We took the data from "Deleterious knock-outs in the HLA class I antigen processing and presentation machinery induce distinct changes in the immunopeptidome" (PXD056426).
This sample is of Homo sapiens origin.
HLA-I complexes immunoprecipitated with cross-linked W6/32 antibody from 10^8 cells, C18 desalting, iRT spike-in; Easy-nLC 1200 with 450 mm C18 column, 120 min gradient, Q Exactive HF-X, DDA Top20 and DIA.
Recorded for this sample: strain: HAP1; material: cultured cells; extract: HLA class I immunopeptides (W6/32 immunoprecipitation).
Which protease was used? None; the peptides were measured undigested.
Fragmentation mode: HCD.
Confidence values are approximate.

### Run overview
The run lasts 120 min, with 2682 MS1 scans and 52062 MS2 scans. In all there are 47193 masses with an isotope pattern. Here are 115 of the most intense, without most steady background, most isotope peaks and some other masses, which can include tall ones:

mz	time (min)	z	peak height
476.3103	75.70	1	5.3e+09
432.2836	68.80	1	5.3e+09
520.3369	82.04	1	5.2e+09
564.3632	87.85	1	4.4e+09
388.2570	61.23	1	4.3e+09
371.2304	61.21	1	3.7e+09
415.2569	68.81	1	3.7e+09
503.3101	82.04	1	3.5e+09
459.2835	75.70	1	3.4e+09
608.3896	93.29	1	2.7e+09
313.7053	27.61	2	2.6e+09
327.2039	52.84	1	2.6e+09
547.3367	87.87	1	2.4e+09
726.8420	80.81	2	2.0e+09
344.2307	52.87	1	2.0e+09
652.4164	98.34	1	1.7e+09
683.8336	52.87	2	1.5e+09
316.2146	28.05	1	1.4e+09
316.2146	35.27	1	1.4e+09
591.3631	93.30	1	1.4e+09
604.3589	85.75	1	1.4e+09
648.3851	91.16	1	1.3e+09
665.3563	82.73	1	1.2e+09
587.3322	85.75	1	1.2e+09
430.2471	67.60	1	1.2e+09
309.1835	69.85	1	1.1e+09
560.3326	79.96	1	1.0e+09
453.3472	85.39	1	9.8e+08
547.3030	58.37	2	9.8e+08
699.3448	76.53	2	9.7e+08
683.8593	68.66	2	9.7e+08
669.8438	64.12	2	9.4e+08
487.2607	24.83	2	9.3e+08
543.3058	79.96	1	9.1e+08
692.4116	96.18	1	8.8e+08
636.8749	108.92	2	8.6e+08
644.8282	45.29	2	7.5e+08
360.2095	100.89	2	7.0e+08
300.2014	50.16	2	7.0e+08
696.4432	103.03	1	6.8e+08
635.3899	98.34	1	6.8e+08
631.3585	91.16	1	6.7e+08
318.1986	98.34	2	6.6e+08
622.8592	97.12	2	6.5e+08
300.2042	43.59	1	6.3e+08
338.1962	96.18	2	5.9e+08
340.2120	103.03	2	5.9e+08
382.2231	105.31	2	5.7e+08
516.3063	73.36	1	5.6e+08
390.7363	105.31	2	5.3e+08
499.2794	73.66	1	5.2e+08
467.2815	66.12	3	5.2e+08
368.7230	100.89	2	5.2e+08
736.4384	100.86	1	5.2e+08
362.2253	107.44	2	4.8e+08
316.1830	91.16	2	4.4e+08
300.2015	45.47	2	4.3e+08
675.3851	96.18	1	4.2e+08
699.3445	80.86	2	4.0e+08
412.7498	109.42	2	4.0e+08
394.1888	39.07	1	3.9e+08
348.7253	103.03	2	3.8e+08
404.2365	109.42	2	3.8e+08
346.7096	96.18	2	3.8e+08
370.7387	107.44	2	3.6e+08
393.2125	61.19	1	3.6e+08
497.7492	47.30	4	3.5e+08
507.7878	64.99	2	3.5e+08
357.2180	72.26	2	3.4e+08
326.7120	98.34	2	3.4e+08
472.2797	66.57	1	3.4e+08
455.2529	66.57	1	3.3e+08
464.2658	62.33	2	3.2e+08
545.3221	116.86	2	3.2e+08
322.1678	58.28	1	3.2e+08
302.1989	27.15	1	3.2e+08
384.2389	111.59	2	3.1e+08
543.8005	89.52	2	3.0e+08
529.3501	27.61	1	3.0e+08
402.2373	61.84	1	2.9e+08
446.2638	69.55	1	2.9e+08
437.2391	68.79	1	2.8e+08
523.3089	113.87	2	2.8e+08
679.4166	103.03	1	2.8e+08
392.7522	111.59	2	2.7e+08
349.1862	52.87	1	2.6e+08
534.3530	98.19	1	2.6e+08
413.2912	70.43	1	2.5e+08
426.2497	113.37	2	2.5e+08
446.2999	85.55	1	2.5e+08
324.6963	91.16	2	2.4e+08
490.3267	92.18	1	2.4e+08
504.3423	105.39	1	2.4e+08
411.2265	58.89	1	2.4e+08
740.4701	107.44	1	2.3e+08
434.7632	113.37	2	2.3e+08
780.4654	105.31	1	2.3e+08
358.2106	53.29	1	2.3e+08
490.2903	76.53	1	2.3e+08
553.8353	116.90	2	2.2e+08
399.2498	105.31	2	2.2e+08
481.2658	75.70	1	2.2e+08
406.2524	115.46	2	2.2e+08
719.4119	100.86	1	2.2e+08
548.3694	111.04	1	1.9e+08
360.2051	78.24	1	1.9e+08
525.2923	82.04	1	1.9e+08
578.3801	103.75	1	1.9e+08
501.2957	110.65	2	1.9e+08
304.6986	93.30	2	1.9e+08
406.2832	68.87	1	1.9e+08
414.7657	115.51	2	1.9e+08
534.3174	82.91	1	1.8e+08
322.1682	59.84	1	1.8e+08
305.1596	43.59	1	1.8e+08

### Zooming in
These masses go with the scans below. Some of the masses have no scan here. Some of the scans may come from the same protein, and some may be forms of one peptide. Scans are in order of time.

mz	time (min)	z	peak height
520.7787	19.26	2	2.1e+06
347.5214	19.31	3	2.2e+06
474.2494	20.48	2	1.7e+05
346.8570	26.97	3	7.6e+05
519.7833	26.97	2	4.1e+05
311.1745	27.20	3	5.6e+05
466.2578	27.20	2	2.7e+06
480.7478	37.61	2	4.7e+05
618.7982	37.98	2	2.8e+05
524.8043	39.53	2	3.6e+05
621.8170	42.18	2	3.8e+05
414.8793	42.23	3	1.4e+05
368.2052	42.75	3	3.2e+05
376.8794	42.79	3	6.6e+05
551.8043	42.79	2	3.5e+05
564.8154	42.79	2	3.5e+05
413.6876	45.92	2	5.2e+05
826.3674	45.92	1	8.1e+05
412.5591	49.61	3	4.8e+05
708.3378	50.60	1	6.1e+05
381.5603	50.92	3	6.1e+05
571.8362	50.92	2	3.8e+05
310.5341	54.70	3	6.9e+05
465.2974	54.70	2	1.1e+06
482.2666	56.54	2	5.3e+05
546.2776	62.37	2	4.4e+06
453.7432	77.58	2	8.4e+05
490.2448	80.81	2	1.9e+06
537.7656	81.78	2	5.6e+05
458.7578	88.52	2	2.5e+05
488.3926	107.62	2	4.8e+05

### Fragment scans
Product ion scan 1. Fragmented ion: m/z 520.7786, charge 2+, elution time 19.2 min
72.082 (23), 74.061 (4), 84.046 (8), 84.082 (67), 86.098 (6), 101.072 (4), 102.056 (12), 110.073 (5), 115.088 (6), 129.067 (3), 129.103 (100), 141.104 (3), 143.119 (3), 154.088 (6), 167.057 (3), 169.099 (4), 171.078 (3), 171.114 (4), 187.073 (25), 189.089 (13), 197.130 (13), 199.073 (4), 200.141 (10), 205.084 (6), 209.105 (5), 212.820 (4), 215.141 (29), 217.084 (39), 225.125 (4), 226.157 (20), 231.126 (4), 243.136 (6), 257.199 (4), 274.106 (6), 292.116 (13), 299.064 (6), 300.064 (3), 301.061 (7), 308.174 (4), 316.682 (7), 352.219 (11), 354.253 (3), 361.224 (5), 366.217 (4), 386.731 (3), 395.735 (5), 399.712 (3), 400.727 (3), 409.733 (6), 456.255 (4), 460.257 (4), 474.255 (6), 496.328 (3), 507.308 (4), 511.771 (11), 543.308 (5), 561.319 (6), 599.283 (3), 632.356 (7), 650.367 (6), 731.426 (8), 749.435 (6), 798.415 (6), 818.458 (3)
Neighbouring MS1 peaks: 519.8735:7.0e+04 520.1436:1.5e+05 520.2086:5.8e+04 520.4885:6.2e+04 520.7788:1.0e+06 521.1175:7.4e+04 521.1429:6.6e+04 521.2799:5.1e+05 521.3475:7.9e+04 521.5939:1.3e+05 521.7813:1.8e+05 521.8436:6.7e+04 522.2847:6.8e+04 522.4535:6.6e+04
Ion assignments: y2 +EG = 205.084, y3 +S = 292.116, y6 +HAV = 599.283, y8 +AK = 798.415, y8^2 = 399.712, y9^2 +L = 456.255, b2 +EL = 243.136, b6 = 650.367, b7 +V = 749.435, y2-H2O = 187.073, y3-H2O = 274.106, b2-H2O = 225.125, b5-H2O = 561.319, b6-H2O = 632.356, b6-H2O^2 = 316.682, b7-H2O = 731.426, b7-H2O^2 = 366.217, b8-H2O = 818.458, b8-H2O^2 = 409.733, b9-H2O^2 = 474.255, a1 = 102.056, a2 = 215.141, prec-H2O^2 = 511.771, internal HAV = 308.174, immonium V = 72.082, immonium E-H2O = 84.046, immonium K-NH3 = 84.082, immonium L/I = 86.098, immonium H = 110.073
First choice: ELAKHAVSEG
Estimated confidence: 99%

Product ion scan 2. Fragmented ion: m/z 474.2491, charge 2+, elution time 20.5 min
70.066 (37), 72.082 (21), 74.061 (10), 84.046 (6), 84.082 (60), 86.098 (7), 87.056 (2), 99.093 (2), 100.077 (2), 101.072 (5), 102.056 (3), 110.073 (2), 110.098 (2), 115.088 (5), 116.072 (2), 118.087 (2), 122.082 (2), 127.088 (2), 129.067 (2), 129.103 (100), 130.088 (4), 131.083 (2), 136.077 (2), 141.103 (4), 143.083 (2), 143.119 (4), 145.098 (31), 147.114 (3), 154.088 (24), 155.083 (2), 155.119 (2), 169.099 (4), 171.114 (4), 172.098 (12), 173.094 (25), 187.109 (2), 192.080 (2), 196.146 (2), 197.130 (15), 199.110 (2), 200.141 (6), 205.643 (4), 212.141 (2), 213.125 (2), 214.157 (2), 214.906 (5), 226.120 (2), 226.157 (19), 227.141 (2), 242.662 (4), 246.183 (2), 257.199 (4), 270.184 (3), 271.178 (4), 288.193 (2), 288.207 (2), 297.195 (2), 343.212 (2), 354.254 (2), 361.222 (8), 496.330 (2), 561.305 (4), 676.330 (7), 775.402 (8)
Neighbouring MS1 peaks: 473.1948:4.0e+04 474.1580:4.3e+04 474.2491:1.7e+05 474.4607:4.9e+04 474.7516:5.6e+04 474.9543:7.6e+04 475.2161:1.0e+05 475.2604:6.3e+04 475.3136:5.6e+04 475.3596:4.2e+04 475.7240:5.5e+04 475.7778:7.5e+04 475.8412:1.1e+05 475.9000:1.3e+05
Ion assignments: y1 +V = 118.087, y2 +K = 246.183, y5 +NNS = 561.305, y6 +D = 676.330, y7 +V = 775.402, b2 +TA = 173.094, y1-H2O = 100.077, b2-H2O = 155.083, a1 = 74.061, a2 = 145.098, immonium V = 72.082, immonium K-NH3 = 84.082, immonium N = 87.056
First choice: TAVDNNSKV
Estimated confidence: 99%

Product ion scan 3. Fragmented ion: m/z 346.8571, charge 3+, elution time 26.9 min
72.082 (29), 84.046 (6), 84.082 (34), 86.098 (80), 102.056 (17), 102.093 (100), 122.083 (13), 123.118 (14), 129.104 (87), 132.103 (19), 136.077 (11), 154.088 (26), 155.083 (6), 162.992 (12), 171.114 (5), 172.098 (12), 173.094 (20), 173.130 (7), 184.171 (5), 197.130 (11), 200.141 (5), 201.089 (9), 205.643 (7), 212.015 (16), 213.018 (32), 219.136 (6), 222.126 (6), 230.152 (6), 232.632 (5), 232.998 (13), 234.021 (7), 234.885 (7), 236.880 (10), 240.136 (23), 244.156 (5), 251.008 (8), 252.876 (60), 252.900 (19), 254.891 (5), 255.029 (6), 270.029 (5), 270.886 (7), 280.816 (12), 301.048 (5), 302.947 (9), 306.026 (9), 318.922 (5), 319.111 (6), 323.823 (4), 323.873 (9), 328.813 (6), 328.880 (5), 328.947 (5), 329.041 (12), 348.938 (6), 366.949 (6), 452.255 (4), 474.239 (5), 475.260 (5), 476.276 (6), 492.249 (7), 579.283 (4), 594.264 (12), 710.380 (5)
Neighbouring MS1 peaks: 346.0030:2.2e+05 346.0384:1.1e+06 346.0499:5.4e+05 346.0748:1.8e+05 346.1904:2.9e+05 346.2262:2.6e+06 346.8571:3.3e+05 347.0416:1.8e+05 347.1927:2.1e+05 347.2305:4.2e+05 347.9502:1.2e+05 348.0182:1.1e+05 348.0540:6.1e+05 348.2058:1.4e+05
Ion assignments: y1 +L = 132.103, y2 +S = 219.136, y4 +KE = 476.276, y6 +YA = 710.380, b2 +AE = 201.089, b4 +KY = 492.249, y8-H2O^2 = 475.260, b4-H2O = 474.239, a2 = 173.094, immonium E-H2O = 84.046, immonium K-NH3 = 84.082, immonium L/I = 86.098, immonium E = 102.056, immonium Y = 136.077
First choice: AEKYAKESL
Estimated confidence: 99%

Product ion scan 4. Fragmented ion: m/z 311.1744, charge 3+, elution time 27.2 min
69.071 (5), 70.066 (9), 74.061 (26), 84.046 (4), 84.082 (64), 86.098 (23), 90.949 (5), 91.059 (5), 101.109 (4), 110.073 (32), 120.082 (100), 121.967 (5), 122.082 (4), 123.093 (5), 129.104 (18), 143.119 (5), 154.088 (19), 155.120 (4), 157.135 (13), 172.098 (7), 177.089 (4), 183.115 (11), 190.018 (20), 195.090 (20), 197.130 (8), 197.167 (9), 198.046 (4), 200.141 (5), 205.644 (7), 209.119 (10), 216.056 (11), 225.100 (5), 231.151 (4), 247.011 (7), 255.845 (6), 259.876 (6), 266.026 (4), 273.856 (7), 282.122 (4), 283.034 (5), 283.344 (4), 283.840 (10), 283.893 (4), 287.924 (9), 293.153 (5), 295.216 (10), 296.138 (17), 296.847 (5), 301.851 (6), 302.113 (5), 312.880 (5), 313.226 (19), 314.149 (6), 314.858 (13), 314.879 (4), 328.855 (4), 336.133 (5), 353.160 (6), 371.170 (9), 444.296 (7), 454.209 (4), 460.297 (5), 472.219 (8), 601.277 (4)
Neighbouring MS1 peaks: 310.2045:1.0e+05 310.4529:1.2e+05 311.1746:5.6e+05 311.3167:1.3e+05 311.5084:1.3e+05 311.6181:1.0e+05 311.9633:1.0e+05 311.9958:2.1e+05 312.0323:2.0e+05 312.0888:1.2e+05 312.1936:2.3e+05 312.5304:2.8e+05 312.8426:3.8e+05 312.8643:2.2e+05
Ion assignments: y2 +SA = 177.089, y3 +H = 314.149, y4 +G = 371.170, y5 +T = 472.219, b2 +KA = 200.141, b3 +I = 313.226, b4 +F = 460.297, y3-H2O = 296.138, y4-H2O = 353.160, y5-H2O = 454.209, y6-H2O = 601.277, b2-NH3 = 183.115, b3-H2O = 295.216, a1 = 101.109, internal GHS = 282.122, immonium T = 74.061, immonium K-NH3 = 84.082, immonium L/I = 86.098, immonium H = 110.073, immonium F = 120.082
First choice: KAIFTGHSA
Estimated confidence: 99%

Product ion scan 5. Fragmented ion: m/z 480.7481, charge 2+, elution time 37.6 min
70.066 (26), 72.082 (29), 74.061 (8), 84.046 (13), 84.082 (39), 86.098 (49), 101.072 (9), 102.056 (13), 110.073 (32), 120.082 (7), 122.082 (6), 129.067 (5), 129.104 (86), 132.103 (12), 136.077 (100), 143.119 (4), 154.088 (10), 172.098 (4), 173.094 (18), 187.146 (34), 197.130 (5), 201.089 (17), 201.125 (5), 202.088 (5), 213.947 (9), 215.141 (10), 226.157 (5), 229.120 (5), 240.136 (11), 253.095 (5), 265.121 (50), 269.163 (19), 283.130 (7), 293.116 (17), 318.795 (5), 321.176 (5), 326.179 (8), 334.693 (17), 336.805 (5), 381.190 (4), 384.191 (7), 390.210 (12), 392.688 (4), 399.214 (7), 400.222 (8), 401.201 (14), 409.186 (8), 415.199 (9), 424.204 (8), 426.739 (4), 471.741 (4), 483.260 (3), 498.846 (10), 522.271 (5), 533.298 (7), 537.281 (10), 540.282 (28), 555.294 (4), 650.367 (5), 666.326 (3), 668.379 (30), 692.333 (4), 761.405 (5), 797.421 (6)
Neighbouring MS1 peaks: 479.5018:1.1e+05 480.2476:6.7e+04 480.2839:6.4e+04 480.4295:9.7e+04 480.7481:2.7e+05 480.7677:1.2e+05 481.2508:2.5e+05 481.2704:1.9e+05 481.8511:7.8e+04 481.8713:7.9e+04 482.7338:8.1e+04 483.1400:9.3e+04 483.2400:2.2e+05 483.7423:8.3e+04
Ion assignments: y1 +L = 132.103, y2 +H = 269.163, y3 +D = 384.191, y4 +V = 483.260, y5 +G = 540.282, y6 +K = 668.379, y6^2 = 334.693, y7 +E = 797.421, y7^2 = 399.214, b2 +YE = 293.116, b6 = 692.333, b7^2 +H = 415.199, y5-H2O = 522.271, y6-H2O = 650.367, y6-NH3^2 = 326.179, y7-H2O^2 = 390.210, a2 = 265.121, prec-H2O^2 = 471.741, internal DH = 253.095, internal KGVD = 400.222, internal GVDH = 409.186, immonium V = 72.082, immonium E-H2O = 84.046, immonium K-NH3 = 84.082, immonium L/I = 86.098, immonium E = 102.056, immonium H = 110.073, immonium Y = 136.077
First choice: YEKGVDHL
Estimated confidence: 99%

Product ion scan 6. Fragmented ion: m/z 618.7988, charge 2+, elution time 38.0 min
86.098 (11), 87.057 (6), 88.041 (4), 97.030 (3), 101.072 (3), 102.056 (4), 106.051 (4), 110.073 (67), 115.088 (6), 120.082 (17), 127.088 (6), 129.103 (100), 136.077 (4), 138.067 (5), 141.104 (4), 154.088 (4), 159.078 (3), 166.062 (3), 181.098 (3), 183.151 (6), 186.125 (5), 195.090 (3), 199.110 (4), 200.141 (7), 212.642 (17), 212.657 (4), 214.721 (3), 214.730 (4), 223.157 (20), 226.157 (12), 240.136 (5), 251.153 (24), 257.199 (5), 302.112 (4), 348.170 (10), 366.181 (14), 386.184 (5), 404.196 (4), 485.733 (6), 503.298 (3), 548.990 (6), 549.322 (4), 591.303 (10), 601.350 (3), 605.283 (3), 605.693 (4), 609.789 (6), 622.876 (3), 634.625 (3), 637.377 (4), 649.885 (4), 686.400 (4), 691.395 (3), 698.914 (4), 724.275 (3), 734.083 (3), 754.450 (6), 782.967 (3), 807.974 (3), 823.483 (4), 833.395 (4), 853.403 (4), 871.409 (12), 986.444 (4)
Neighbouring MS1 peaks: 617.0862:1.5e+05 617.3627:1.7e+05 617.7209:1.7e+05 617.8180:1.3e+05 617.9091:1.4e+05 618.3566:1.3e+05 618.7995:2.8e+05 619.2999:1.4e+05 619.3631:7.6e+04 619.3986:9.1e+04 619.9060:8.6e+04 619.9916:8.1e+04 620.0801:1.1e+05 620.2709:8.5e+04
Ion assignments: y3 +HTF = 404.196, y7 = 871.409, y8 +D = 986.444, b2 +HL = 251.153, b3 +D = 366.181, b7 = 833.395, b8^2 +H = 485.733, y3-H2O = 386.184, y7-H2O = 853.403, b3-H2O = 348.170, a2 = 223.157, prec-H2O^2 = 609.789, internal PQNQH = 605.283, immonium L/I = 86.098, immonium N = 87.057, immonium D = 88.041, immonium Q = 101.072, immonium H = 110.073, immonium F = 120.082
First choice: HLDPQNQHTF
Estimated confidence: 99%

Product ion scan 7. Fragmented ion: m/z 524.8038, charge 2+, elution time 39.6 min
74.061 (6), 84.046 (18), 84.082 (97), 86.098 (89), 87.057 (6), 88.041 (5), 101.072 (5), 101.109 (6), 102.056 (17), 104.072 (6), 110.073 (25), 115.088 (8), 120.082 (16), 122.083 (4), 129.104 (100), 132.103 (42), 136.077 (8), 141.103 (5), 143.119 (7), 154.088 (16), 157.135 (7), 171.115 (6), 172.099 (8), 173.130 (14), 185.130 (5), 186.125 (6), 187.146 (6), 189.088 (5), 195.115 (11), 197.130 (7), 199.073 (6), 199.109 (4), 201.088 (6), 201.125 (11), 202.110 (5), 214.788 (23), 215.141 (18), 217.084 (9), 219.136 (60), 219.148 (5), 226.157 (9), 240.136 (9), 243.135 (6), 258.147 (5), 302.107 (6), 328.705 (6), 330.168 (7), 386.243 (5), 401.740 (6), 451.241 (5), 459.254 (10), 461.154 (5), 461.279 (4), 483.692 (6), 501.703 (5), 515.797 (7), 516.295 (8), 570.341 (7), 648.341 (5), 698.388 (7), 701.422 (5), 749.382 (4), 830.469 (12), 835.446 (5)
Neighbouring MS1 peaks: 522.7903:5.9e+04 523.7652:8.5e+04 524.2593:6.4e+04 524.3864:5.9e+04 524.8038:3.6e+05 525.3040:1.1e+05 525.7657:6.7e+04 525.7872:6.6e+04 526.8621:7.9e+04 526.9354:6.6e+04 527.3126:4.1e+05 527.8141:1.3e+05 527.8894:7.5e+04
Ion assignments: y1 +L = 132.103, y2 +S = 219.136, b2 +KE = 258.147, b3 +K = 386.243, b6 +TTL = 701.422, b7 +E = 830.469, b8^2 +S = 459.254, y2-H2O = 201.125, y3-H2O = 330.168, b2-H2O = 240.136, a1 = 101.109, prec-H2O^2 = 515.797, immonium T = 74.061, immonium E-H2O = 84.046, immonium K-NH3 = 84.082, immonium L/I = 86.098, immonium E = 102.056, prec-H2O^2 iso1 = 516.295
First choice: KEKTTLESL
Estimated confidence: 99%

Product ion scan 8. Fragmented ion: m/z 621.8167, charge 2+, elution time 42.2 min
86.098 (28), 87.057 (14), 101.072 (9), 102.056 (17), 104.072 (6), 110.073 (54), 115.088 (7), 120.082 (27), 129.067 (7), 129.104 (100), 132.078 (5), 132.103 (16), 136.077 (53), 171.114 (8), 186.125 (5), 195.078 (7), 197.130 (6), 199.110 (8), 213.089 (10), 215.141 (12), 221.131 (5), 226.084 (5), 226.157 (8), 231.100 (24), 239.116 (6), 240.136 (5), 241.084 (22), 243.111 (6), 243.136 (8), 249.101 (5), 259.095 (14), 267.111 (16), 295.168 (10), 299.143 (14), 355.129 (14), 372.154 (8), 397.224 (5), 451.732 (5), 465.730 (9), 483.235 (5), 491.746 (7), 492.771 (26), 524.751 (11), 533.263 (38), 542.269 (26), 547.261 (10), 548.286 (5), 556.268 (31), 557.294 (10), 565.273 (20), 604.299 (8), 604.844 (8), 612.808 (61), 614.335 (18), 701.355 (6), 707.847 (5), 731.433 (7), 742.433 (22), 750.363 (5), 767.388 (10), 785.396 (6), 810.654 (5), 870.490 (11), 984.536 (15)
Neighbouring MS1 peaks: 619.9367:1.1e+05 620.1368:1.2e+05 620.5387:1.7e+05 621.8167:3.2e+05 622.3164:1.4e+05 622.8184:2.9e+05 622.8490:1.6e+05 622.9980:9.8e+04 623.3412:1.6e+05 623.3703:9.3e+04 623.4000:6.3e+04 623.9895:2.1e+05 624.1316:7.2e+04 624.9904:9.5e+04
Ion assignments: y1 +L = 132.103, y2 +Y = 295.168, y4 +RY = 614.335, y5 +K = 742.433, y6 +Q = 870.490, y7 +N = 984.536, y7^2 = 492.771, y8^2 +E = 557.294, b2 +EE = 259.095, b6 = 785.396, b8^2 +YY = 556.268, y8-H2O^2 = 548.286, b2-H2O = 241.084, b3-H2O = 355.129, b6-H2O = 767.388, b7-H2O^2 = 465.730, b8-H2O^2 = 547.261, a1 = 102.056, a2 = 231.100, prec-H2O^2 = 612.808, internal NQ = 243.111, internal ENQ = 372.154, internal RYY = 483.235, immonium L/I = 86.098, immonium N = 87.057, immonium Q = 101.072, immonium Y = 136.077
First choice: EENQKRYYL
Estimated confidence: 99%

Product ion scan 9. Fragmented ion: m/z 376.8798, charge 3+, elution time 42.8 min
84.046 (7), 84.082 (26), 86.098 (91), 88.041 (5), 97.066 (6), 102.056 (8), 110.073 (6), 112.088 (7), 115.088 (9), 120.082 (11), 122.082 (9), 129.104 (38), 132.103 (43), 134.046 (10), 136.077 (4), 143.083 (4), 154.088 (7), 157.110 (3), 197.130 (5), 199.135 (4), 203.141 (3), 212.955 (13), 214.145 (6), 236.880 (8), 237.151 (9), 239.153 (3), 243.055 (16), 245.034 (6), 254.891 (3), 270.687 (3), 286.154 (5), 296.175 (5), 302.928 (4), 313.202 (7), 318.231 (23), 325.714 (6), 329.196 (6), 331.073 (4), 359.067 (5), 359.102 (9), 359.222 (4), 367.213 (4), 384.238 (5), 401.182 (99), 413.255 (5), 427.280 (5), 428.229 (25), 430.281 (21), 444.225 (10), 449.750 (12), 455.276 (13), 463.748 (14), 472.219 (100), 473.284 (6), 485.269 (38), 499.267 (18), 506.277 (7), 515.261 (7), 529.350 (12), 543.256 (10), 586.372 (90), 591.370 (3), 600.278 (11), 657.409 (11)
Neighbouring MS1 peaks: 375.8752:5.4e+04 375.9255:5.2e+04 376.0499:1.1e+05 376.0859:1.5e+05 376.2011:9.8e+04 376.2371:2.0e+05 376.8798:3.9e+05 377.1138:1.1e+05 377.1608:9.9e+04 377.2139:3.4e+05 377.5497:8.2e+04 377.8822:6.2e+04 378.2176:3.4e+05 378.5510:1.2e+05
Ion assignments: y6 = 586.372, y7 +A = 657.409, b2 +RE = 286.154, b3 +D = 401.182, b4 +A = 472.219, b5 +A = 543.256, b10^2 = 506.277, a4 = 444.225, a5 = 515.261, internal AA-CO = 115.088, internal AA = 143.083, immonium E-H2O = 84.046, immonium L/I = 86.098, immonium D = 88.041, immonium E = 102.056, immonium R-NH3 = 112.088
First choice: REDAARAIAGV
Estimated confidence: 90%

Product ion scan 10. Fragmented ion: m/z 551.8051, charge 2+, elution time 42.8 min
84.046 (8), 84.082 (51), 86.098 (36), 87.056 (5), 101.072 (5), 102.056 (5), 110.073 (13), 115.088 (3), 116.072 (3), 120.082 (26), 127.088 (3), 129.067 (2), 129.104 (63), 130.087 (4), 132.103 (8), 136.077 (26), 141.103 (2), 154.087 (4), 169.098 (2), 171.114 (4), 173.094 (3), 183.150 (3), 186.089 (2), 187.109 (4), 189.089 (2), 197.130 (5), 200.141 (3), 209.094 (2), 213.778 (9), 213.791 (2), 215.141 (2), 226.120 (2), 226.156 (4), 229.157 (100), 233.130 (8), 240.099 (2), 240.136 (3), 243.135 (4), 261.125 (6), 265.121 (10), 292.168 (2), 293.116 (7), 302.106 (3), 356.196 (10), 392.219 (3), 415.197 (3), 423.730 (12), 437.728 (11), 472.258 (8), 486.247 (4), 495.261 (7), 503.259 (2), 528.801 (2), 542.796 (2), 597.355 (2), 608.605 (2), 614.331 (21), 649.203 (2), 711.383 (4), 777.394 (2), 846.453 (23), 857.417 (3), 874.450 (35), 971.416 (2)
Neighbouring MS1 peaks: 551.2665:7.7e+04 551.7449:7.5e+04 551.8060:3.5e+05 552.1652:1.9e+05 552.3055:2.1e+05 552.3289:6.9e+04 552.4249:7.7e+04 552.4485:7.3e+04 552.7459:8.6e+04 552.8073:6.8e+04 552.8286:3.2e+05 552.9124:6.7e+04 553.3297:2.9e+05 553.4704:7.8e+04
Ion assignments: y1 +L = 132.103, y2 +P = 229.157, y3 +Y = 392.219, b3 +REE = 415.197, b5 +AK = 614.331, b6 +P = 711.383, b6^2 = 356.196, b7 +Y = 874.450, b7^2 = 437.728, b7-NH3 = 857.417, a7 = 846.453, prec-H2O^2 = 542.796, internal AK = 200.141, internal KP = 226.156, internal PY-CO = 233.130, internal PY = 261.125, immonium E-H2O = 84.046, immonium K-NH3 = 84.082, immonium L/I = 86.098, immonium E = 102.056, immonium Y = 136.077
First choice: REEAKPYPL
Estimated confidence: 99%

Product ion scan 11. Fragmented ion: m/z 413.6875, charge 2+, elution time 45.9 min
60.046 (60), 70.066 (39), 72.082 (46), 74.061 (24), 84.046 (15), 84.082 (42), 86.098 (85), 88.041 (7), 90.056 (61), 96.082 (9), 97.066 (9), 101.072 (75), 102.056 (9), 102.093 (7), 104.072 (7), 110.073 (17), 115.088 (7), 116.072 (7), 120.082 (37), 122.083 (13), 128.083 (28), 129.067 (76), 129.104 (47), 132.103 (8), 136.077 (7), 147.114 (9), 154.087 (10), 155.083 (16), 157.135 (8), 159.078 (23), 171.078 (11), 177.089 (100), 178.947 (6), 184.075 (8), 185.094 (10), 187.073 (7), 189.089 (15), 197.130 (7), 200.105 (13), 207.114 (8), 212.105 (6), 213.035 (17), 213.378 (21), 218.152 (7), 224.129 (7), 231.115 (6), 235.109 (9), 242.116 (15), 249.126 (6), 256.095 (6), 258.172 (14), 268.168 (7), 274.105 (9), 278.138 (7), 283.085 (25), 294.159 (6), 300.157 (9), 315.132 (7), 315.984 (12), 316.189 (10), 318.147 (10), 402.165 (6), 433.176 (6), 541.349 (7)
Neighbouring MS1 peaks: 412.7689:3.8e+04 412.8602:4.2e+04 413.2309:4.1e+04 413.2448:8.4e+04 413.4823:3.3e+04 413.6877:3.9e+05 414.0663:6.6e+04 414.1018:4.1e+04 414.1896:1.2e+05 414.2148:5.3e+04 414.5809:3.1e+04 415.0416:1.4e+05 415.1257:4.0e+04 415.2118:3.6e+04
Ion assignments: y1 +A = 90.056, y2 +S = 177.089, y3 +T = 278.138, b2 +GA = 129.067, b3 +A = 200.105, b4 +D = 315.132, b5 +S = 402.165, y2-H2O = 159.078, a2 = 101.072, internal ADS-H2O = 256.095, internal ADS = 274.105, immonium S = 60.046, immonium T = 74.061, immonium D = 88.041, immonium F = 120.082
First choice: GAADSFTSA
Estimated confidence: 99%

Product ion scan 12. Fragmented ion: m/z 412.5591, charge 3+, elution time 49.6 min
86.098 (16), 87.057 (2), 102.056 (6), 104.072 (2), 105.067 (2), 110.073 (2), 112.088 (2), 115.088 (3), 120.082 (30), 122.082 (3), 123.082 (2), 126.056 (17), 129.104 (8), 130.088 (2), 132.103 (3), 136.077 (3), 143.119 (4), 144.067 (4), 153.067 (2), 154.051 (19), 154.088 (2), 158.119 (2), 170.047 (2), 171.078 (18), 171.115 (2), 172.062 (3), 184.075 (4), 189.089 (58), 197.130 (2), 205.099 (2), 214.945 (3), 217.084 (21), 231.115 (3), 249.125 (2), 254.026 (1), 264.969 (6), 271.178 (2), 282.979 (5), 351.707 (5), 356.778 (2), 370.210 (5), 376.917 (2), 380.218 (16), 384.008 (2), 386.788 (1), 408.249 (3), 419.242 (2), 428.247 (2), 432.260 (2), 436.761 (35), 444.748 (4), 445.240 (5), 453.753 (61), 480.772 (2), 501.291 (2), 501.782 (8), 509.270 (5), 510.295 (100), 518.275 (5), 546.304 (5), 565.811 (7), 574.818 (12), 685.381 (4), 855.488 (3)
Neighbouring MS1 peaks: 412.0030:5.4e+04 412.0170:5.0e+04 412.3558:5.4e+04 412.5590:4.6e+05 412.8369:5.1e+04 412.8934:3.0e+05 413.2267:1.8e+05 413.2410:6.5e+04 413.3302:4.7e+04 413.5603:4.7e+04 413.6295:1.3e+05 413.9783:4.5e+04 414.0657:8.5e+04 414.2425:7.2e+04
Ion assignments: y1 +L = 132.103, y4 +GSR = 432.260, y5 +N = 546.304, y6^2 +R = 351.707, y7^2 +I = 408.249, y8^2 +G = 436.761, y9^2 +F = 510.295, y10^2 +E = 574.818, b2 +SE = 217.084, y2-NH3 = 271.178, y6-NH3 = 685.381, y8-NH3 = 855.488, y8-NH3^2 = 428.247, y9-H2O^2 = 501.291, y9-NH3^2 = 501.782, y10-H2O^2 = 565.811, a2 = 189.089, internal GI-CO = 143.119, internal GI = 171.115, internal FG = 205.099, immonium L/I = 86.098, immonium N = 87.057, immonium E = 102.056, immonium R-NH3 = 112.088, immonium F = 120.082
First choice: SEFGIRNGSRL
Estimated confidence: 99%

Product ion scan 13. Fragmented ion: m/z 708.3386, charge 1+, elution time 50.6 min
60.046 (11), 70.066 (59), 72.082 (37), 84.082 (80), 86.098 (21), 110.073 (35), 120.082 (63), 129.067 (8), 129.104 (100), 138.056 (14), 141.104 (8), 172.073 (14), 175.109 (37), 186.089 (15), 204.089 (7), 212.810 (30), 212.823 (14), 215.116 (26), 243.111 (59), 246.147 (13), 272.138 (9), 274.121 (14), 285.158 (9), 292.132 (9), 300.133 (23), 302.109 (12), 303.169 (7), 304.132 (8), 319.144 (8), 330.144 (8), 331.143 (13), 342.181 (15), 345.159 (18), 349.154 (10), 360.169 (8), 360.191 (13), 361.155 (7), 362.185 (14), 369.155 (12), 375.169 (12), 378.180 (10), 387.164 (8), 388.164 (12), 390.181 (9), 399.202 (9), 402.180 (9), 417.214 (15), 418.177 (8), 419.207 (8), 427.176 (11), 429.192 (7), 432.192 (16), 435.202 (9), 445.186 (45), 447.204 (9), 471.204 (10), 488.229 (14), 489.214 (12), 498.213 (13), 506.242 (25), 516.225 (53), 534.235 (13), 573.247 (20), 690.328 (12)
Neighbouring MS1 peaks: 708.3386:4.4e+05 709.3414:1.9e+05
Ion assignments: y2 +GV = 175.109, y3 +A = 246.147, y4 +G = 303.169, y5 +G = 360.191, y6 +G = 417.214, b3 +SGF = 292.132, b4 +G = 349.154, b7 +GGA = 534.235, y4-H2O = 285.158, b4-H2O = 331.143, b5-H2O = 388.164, b6-H2O = 445.186, b7-H2O = 516.225, b8-H2O = 573.247, a1 = 60.046, a7 = 506.242, prec-H2O = 690.328, internal GGG = 172.073, internal GGA = 186.089, internal GGGA = 243.111, internal GFGG = 319.144, immonium V = 72.082, immonium F = 120.082
First choice: SGFGGGAGV
Estimated confidence: 99%

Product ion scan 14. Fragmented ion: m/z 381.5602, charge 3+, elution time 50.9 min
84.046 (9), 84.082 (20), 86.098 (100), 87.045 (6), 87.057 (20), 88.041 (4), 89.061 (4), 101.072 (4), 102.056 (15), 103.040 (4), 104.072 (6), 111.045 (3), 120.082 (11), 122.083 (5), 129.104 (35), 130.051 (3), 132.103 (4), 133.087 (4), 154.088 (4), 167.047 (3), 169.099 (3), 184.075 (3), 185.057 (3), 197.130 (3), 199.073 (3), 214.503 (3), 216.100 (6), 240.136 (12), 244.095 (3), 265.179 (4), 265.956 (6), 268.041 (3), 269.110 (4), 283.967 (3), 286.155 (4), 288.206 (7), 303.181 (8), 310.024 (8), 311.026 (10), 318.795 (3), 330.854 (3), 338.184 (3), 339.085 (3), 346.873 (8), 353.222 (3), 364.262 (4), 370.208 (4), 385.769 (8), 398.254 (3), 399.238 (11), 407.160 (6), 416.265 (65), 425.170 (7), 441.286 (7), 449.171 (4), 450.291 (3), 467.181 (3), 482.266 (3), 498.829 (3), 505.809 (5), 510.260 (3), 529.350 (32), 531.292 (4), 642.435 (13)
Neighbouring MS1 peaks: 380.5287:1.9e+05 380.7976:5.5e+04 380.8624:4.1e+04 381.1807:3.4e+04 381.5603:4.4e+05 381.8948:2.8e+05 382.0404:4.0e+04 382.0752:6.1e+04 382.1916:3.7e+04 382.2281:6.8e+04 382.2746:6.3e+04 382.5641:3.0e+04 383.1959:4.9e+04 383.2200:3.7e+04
Ion assignments: y1 +L = 132.103, y2 +R = 288.206, y3 +Q = 416.265, y4 +I = 529.350, y4^2 = 265.179, y5 +I = 642.435, y6^2 +K = 385.769, y7^2 +E = 450.291, b2 +NE = 244.095, y3-H2O = 398.254, y3-NH3 = 399.238, y7-H2O^2 = 441.286, y8-H2O^2 = 505.809, a1 = 87.057, a2 = 216.100, immonium E-H2O = 84.046, immonium K-NH3 = 84.082, immonium L/I = 86.098, immonium Q = 101.072, immonium E = 102.056
First choice: NEEKIIQRL
Estimated confidence: 99%

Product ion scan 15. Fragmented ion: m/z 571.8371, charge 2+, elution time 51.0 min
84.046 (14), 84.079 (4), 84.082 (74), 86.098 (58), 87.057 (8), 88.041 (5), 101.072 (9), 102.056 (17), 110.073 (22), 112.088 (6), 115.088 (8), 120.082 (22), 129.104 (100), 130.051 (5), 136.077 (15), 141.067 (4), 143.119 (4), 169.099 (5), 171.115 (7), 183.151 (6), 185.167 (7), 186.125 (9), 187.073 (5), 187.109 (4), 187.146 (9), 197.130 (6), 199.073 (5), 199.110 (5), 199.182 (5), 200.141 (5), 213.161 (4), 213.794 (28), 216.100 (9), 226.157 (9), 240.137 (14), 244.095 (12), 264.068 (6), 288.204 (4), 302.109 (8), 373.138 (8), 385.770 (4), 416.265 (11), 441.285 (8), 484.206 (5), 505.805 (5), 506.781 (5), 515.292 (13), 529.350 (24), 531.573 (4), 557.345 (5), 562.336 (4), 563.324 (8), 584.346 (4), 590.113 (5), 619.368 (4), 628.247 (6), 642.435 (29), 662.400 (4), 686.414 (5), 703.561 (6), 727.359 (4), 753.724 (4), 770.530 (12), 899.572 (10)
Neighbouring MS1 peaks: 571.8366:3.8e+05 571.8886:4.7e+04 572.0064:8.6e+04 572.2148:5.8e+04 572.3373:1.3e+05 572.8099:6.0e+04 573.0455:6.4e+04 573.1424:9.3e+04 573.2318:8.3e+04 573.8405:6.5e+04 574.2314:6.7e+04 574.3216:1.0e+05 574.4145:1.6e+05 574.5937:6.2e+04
The same neutral mass as scan 14, in a different charge state and at about the same time. The peaks in common include scan 14's b2, y2, y3, y4, y5 and y6^2.
Ion assignments: y2 +RL = 288.204, y3 +Q = 416.265, y4 +I = 529.350, y5 +I = 642.435, y6 +K = 770.530, y6^2 = 385.770, y7 +E = 899.572, b2 +NE = 244.095, b3 +E = 373.138, y7-H2O^2 = 441.285, y8-H2O^2 = 505.805, b4-NH3 = 484.206, a1 = 87.057, a2 = 216.100, prec-NH3^2 = 563.324, immonium E-H2O = 84.046, immonium K-NH3 = 84.082, immonium L/I = 86.098, immonium Q = 101.072, immonium E = 102.056, immonium R-NH3 = 112.088
First choice: NEEKIIQRL
Estimated confidence: 99%

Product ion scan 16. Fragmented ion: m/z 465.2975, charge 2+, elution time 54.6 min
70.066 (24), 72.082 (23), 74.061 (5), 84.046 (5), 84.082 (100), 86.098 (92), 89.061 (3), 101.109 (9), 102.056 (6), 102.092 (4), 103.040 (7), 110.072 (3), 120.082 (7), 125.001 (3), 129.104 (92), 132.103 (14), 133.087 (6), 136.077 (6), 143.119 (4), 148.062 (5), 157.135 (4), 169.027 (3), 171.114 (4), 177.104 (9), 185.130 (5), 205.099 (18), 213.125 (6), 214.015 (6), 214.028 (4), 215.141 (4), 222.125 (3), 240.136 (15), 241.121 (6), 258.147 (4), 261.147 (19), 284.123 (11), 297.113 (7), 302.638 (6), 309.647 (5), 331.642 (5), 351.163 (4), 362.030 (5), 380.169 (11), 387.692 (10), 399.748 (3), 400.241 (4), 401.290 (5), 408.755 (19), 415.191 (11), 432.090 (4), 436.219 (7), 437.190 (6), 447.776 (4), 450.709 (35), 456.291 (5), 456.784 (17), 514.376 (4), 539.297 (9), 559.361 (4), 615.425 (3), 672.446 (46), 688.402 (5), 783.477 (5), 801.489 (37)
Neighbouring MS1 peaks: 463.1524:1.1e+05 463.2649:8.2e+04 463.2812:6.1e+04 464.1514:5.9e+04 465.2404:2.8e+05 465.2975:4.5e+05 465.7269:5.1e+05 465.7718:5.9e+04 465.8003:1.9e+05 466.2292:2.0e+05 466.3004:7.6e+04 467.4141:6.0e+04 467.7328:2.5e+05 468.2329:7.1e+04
Ion assignments: y1 +L = 132.103, y3 +IR = 401.290, y4 +I = 514.376, y5 +T = 615.425, y6 +G = 672.446, y7 +E = 801.489, b2 +KE = 258.147, b7^2 = 399.748, y7-H2O = 783.477, b2-H2O = 240.136, b2-NH3 = 241.121, a1 = 101.109, prec-H2O^2 = 456.291, prec-NH3^2 = 456.784, immonium T = 74.061, immonium E-H2O = 84.046, immonium K-NH3 = 84.082, immonium L/I = 86.098, immonium E = 102.056
First choice: KEGTIIRL
Estimated confidence: 98%

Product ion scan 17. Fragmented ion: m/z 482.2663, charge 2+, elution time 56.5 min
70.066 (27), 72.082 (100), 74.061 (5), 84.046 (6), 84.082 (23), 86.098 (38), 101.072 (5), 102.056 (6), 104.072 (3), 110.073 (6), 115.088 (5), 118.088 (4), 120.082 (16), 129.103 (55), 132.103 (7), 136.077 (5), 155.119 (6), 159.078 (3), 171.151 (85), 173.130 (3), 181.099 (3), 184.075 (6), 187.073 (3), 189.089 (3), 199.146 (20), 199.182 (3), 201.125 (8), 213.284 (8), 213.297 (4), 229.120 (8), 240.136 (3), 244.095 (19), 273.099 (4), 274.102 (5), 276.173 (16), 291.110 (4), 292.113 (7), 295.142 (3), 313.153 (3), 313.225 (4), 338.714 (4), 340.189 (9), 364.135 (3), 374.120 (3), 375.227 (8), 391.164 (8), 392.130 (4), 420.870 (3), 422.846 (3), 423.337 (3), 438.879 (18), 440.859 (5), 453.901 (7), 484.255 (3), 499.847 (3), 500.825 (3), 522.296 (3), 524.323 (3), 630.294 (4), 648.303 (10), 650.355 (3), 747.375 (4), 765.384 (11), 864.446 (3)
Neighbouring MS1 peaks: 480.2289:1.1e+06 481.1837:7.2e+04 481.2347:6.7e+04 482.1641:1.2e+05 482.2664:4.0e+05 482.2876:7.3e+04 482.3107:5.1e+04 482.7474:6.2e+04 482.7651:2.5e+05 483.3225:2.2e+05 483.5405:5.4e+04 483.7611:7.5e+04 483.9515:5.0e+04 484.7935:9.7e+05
Ion assignments: y1 +V = 118.088, y3 +KE = 375.227, y4 +F = 522.296, y6 +GA = 650.355, y7 +D = 765.384, y8 +V = 864.446, b2 +VV = 199.146, y2-H2O = 229.120, y7-H2O = 747.375, a2 = 171.151, internal DGA = 244.095, internal DGAF = 391.164, immonium V = 72.082, immonium E-H2O = 84.046, immonium K-NH3 = 84.082, immonium E = 102.056, immonium F = 120.082
First choice: VVDGAFKEV
Estimated confidence: 99%

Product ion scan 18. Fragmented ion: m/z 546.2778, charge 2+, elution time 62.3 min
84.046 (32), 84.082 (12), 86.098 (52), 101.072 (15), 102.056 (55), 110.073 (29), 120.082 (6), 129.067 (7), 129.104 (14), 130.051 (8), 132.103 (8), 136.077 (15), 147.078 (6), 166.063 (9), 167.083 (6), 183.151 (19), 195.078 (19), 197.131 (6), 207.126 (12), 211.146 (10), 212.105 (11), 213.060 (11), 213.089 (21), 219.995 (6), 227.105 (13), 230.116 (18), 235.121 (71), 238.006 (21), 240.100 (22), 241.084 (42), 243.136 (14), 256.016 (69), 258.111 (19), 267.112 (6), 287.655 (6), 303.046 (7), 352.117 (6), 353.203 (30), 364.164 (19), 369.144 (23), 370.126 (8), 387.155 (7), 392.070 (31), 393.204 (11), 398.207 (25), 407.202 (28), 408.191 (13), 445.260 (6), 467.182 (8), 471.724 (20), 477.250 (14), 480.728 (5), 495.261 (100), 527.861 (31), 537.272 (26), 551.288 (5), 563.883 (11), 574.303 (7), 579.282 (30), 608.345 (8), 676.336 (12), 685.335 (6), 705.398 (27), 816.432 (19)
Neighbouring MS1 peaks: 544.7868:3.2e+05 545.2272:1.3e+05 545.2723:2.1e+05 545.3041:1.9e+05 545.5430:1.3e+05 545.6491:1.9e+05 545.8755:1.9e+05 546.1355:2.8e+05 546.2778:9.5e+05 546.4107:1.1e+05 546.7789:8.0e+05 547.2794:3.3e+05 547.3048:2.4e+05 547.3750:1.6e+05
Ion assignments: y1 +L = 132.103, y3 +HE = 398.207, y4 +P = 495.261, y5 +L = 608.345, y6 +P = 705.398, y6^2 = 353.203, b2 +QE = 258.111, b3 +E = 387.155, b8^2 = 480.728, y2-H2O = 243.136, y4-H2O = 477.250, y7-H2O = 816.432, b2-H2O = 240.100, b2-NH3 = 241.084, b3-H2O = 369.144, b3-NH3 = 370.126, b4-NH3 = 467.182, b5-H2O = 579.282, b6-H2O = 676.336, b7-H2O^2 = 407.202, b8-H2O^2 = 471.724, a1 = 101.072, a2 = 230.116, prec-H2O^2 = 537.272, internal PL-CO = 183.151, internal PH-CO = 207.126, internal PL = 211.146, internal EP = 227.105, internal PH = 235.121, internal HE = 267.112, internal PHE = 364.164, internal PLPH = 445.260, internal PLPHE = 574.303, immonium E-H2O = 84.046, immonium L/I = 86.098, immonium E = 102.056, immonium H = 110.073
First choice: QEEPLPHEL
Estimated confidence: 99%

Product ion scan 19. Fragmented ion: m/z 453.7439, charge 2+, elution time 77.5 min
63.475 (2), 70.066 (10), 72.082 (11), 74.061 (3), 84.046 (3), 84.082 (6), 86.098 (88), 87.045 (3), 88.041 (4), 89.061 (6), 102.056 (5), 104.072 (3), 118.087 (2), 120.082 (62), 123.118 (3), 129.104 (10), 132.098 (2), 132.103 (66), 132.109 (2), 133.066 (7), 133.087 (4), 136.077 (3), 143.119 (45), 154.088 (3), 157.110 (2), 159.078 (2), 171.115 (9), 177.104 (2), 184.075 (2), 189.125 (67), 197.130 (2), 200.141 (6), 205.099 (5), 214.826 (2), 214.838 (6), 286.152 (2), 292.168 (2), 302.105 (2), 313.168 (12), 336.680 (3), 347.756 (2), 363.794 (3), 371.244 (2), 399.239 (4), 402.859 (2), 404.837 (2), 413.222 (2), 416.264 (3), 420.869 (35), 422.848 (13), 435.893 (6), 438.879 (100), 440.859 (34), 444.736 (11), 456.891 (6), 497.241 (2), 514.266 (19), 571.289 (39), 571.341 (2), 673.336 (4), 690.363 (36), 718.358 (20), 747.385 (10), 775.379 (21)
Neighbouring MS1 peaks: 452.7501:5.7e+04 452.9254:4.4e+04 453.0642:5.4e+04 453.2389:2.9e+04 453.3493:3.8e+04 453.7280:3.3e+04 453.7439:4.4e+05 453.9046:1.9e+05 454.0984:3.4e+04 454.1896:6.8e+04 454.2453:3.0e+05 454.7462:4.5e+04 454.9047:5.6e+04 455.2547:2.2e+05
Ion assignments: y1 +L = 132.103, y2 +G = 189.125, b2 +RE = 286.152, b3 +L = 399.239, b4 +D = 514.266, b5 +G = 571.289, b6 +F = 718.358, b7 +G = 775.379, y2-H2O = 171.115, b4-NH3 = 497.241, a3 = 371.244, a6 = 690.363, a7 = 747.385, prec-H2O^2 = 444.736, internal GF-CO = 177.104, internal GF = 205.099, immonium E-H2O = 84.046, immonium L/I = 86.098, immonium D = 88.041, immonium E = 102.056, immonium F = 120.082
First choice: RELDGFGL
Estimated confidence: 98%

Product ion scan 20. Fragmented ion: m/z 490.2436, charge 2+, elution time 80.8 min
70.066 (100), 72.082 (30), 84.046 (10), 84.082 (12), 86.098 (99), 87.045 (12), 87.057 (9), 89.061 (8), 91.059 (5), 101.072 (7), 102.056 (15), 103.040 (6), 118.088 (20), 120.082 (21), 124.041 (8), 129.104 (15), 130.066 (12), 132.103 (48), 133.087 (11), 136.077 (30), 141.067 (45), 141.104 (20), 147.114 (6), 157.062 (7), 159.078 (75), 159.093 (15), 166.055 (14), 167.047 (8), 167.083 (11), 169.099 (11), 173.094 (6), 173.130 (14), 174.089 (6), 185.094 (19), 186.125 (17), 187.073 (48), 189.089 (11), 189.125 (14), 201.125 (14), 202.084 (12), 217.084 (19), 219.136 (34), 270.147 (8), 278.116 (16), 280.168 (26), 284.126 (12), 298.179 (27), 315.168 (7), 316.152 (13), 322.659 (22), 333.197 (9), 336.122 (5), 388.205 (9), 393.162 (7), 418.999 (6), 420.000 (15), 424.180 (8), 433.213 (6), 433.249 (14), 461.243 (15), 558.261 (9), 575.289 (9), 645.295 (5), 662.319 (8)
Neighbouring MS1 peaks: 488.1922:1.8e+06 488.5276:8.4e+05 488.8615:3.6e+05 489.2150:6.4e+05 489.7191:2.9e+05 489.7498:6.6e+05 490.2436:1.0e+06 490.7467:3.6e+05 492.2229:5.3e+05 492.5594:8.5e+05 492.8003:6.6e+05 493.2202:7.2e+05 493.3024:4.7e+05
Ion assignments: y1 +L = 132.103, y2 +S = 219.136, b2 +GE = 187.073, b3 +P = 284.126, y2-H2O = 201.125, y3-H2O = 315.168, y3-NH3 = 316.152, a2 = 159.078, internal PS-H2O = 167.083, internal NS-CO = 174.089, internal PS = 185.094, internal NS = 202.084, internal YN = 278.116, internal PSL-H2O = 280.168, internal PSL = 298.179, internal PSLY = 461.243, internal PSLYN = 575.289, internal PSLYNS = 662.319, immonium P = 70.066, immonium E-H2O = 84.046, immonium L/I = 86.098, immonium N = 87.057, immonium E = 102.056, immonium Y = 136.077
First choice: GEPSLYNSL
Estimated confidence: 98%

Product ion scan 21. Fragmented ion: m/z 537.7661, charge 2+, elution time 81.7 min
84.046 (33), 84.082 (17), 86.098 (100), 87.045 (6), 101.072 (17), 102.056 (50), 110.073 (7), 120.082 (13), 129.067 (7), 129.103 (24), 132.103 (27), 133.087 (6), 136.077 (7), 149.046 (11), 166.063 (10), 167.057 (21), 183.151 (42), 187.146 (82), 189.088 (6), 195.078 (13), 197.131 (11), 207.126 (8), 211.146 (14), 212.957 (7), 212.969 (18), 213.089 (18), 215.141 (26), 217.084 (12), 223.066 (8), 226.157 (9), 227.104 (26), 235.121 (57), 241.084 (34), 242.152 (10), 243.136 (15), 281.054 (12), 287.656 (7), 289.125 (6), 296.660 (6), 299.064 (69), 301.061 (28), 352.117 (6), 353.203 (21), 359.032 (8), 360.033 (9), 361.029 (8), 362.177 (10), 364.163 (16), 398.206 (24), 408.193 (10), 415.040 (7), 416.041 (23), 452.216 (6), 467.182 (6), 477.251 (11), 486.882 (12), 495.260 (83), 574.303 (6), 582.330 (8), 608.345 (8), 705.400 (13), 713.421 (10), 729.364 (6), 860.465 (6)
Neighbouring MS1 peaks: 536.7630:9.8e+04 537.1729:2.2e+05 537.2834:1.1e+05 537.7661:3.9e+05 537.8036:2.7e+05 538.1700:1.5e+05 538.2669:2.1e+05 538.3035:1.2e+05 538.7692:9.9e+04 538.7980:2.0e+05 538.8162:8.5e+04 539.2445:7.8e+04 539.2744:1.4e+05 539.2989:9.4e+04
Against scan 18, this peptide measures about 17.02 Da lighter. Shared peaks include scan 18's y1, y3, y4, y5, y6 and y6^2. Moved by the same mass: scan 18's b2 to 241.084.
Ion assignments: y1 +L = 132.103, y3 +HE = 398.206, y4 +P = 495.260, y5 +L = 608.345, y6 +P = 705.400, y6^2 = 353.203, b2 +[-17.0265]-QE = 241.084, b4 +EP = 467.182, y2-H2O = 243.136, y4-H2O = 477.251, b3-H2O = 352.117, a1 = 84.046, a2 = 213.089, internal PHE = 364.163, internal PLPHE = 574.303, immonium L/I = 86.098, immonium Q = 101.072, immonium E = 102.056, immonium H = 110.073
First choice: [-17.0265]-QEEPLPHEL
Estimated confidence: 99%

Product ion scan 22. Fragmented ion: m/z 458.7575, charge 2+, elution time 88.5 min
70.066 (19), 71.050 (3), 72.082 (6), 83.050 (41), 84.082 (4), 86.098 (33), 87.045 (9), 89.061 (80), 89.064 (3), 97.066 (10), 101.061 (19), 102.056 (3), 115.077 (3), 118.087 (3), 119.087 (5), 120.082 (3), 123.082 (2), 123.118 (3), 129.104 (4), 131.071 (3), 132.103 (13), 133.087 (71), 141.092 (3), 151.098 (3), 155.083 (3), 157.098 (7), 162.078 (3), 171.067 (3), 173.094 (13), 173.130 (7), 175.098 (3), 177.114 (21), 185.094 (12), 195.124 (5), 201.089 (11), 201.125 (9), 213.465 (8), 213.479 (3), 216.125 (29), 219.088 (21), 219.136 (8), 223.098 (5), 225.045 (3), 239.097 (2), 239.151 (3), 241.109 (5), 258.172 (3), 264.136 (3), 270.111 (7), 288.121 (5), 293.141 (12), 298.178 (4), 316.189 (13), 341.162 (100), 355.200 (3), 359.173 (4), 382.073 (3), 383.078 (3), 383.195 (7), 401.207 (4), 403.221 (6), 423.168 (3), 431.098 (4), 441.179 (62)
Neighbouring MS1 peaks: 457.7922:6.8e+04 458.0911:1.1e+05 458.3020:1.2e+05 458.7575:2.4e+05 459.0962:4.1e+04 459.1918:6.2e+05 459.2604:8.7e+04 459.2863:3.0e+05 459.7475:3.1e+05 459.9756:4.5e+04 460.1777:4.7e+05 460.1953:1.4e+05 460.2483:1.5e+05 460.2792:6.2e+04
Ion assignments: y1 +L = 132.103, y2 +S = 219.136, y3 +P = 316.189, y4 +S = 403.221, b2 +AE = 201.089, b3 +S = 288.121, b4 +I = 401.207, y2-H2O = 201.125, y3-H2O = 298.178, b3-H2O = 270.111, b4-H2O = 383.195, a2 = 173.094, immonium P = 70.066, immonium L/I = 86.098, immonium E = 102.056
First choice: AESIISPSL
Estimated confidence: 99%

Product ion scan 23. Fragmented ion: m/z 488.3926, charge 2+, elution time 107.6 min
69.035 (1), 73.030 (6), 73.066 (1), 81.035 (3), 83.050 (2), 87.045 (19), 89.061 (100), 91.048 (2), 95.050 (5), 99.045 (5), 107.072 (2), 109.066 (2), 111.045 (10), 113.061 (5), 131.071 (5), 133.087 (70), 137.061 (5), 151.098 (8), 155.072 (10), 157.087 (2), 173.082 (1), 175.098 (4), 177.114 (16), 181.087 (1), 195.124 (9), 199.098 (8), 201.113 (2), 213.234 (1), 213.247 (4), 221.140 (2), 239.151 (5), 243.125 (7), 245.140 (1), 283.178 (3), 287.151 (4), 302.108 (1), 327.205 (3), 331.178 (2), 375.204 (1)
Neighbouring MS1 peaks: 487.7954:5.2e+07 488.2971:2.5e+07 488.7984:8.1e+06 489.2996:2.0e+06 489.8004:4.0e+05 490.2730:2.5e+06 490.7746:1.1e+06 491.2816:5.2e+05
Ion assignments: -
First choice: not identified

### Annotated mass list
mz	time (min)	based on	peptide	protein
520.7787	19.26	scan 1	ELAKHAVSEG	H2BC4 (or a close relative)
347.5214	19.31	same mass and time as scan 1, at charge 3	ELAKHAVSEG	H2BC4 (or a close relative)
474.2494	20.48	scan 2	TAVDNNSKV	CIAPIN1
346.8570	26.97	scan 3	AEKYAKESL	PSMA3
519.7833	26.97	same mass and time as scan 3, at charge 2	AEKYAKESL	PSMA3
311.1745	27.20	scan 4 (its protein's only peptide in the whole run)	KAIFTGHSA	RBBP7 (rests on one peptide)
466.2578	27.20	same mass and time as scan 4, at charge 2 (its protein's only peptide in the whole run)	KAIFTGHSA	RBBP7 (rests on one peptide)
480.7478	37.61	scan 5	YEKGVDHL	TOMM20
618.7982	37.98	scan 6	HLDPQNQHTF	NUCB1
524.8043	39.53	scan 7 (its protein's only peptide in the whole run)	KEKTTLESL	SOX5 (rests on one peptide)
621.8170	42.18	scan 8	EENQKRYYL	ATAD2
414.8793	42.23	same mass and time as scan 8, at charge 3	EENQKRYYL	ATAD2
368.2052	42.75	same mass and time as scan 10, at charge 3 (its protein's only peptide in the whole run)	REEAKPYPL	MERTK (rests on one peptide)
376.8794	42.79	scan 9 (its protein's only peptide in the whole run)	REDAARAIAGV	EIF3G (rests on one peptide)
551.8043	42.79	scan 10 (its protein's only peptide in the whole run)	REEAKPYPL	MERTK (rests on one peptide)
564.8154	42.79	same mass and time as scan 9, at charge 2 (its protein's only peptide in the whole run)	REDAARAIAGV	EIF3G (rests on one peptide)
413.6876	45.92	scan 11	GAADSFTSA	MKI67
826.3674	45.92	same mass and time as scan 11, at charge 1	GAADSFTSA	MKI67
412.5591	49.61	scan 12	SEFGIRNGSRL	UBA2
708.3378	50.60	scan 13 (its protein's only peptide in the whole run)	SGFGGGAGV	ALYREF (rests on one peptide)
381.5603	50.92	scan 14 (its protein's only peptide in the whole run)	NEEKIIQRL	PPP6R3 (rests on one peptide)
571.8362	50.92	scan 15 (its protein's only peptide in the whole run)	NEEKIIQRL	PPP6R3 (rests on one peptide)
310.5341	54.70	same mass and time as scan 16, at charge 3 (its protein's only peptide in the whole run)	KEGTIIRL	RBM33 (rests on one peptide)
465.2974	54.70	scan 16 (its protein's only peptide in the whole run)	KEGTIIRL	RBM33 (rests on one peptide)
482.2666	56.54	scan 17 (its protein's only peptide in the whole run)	VVDGAFKEV	PRDX2 (rests on one peptide)
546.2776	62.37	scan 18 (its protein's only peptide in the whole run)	QEEPLPHEL	MCM3AP (rests on one peptide)
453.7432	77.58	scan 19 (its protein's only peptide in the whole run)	RELDGFGL	CDC23 (rests on one peptide)
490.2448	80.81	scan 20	GEPSLYNSL	GTF2H2C (or a close relative)
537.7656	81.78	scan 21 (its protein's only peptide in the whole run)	[-17.0265]-QEEPLPHEL	MCM3AP (rests on one peptide)
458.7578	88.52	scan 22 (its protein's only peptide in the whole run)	AESIISPSL	ZNF507 (rests on one peptide)
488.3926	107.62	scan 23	unknown	-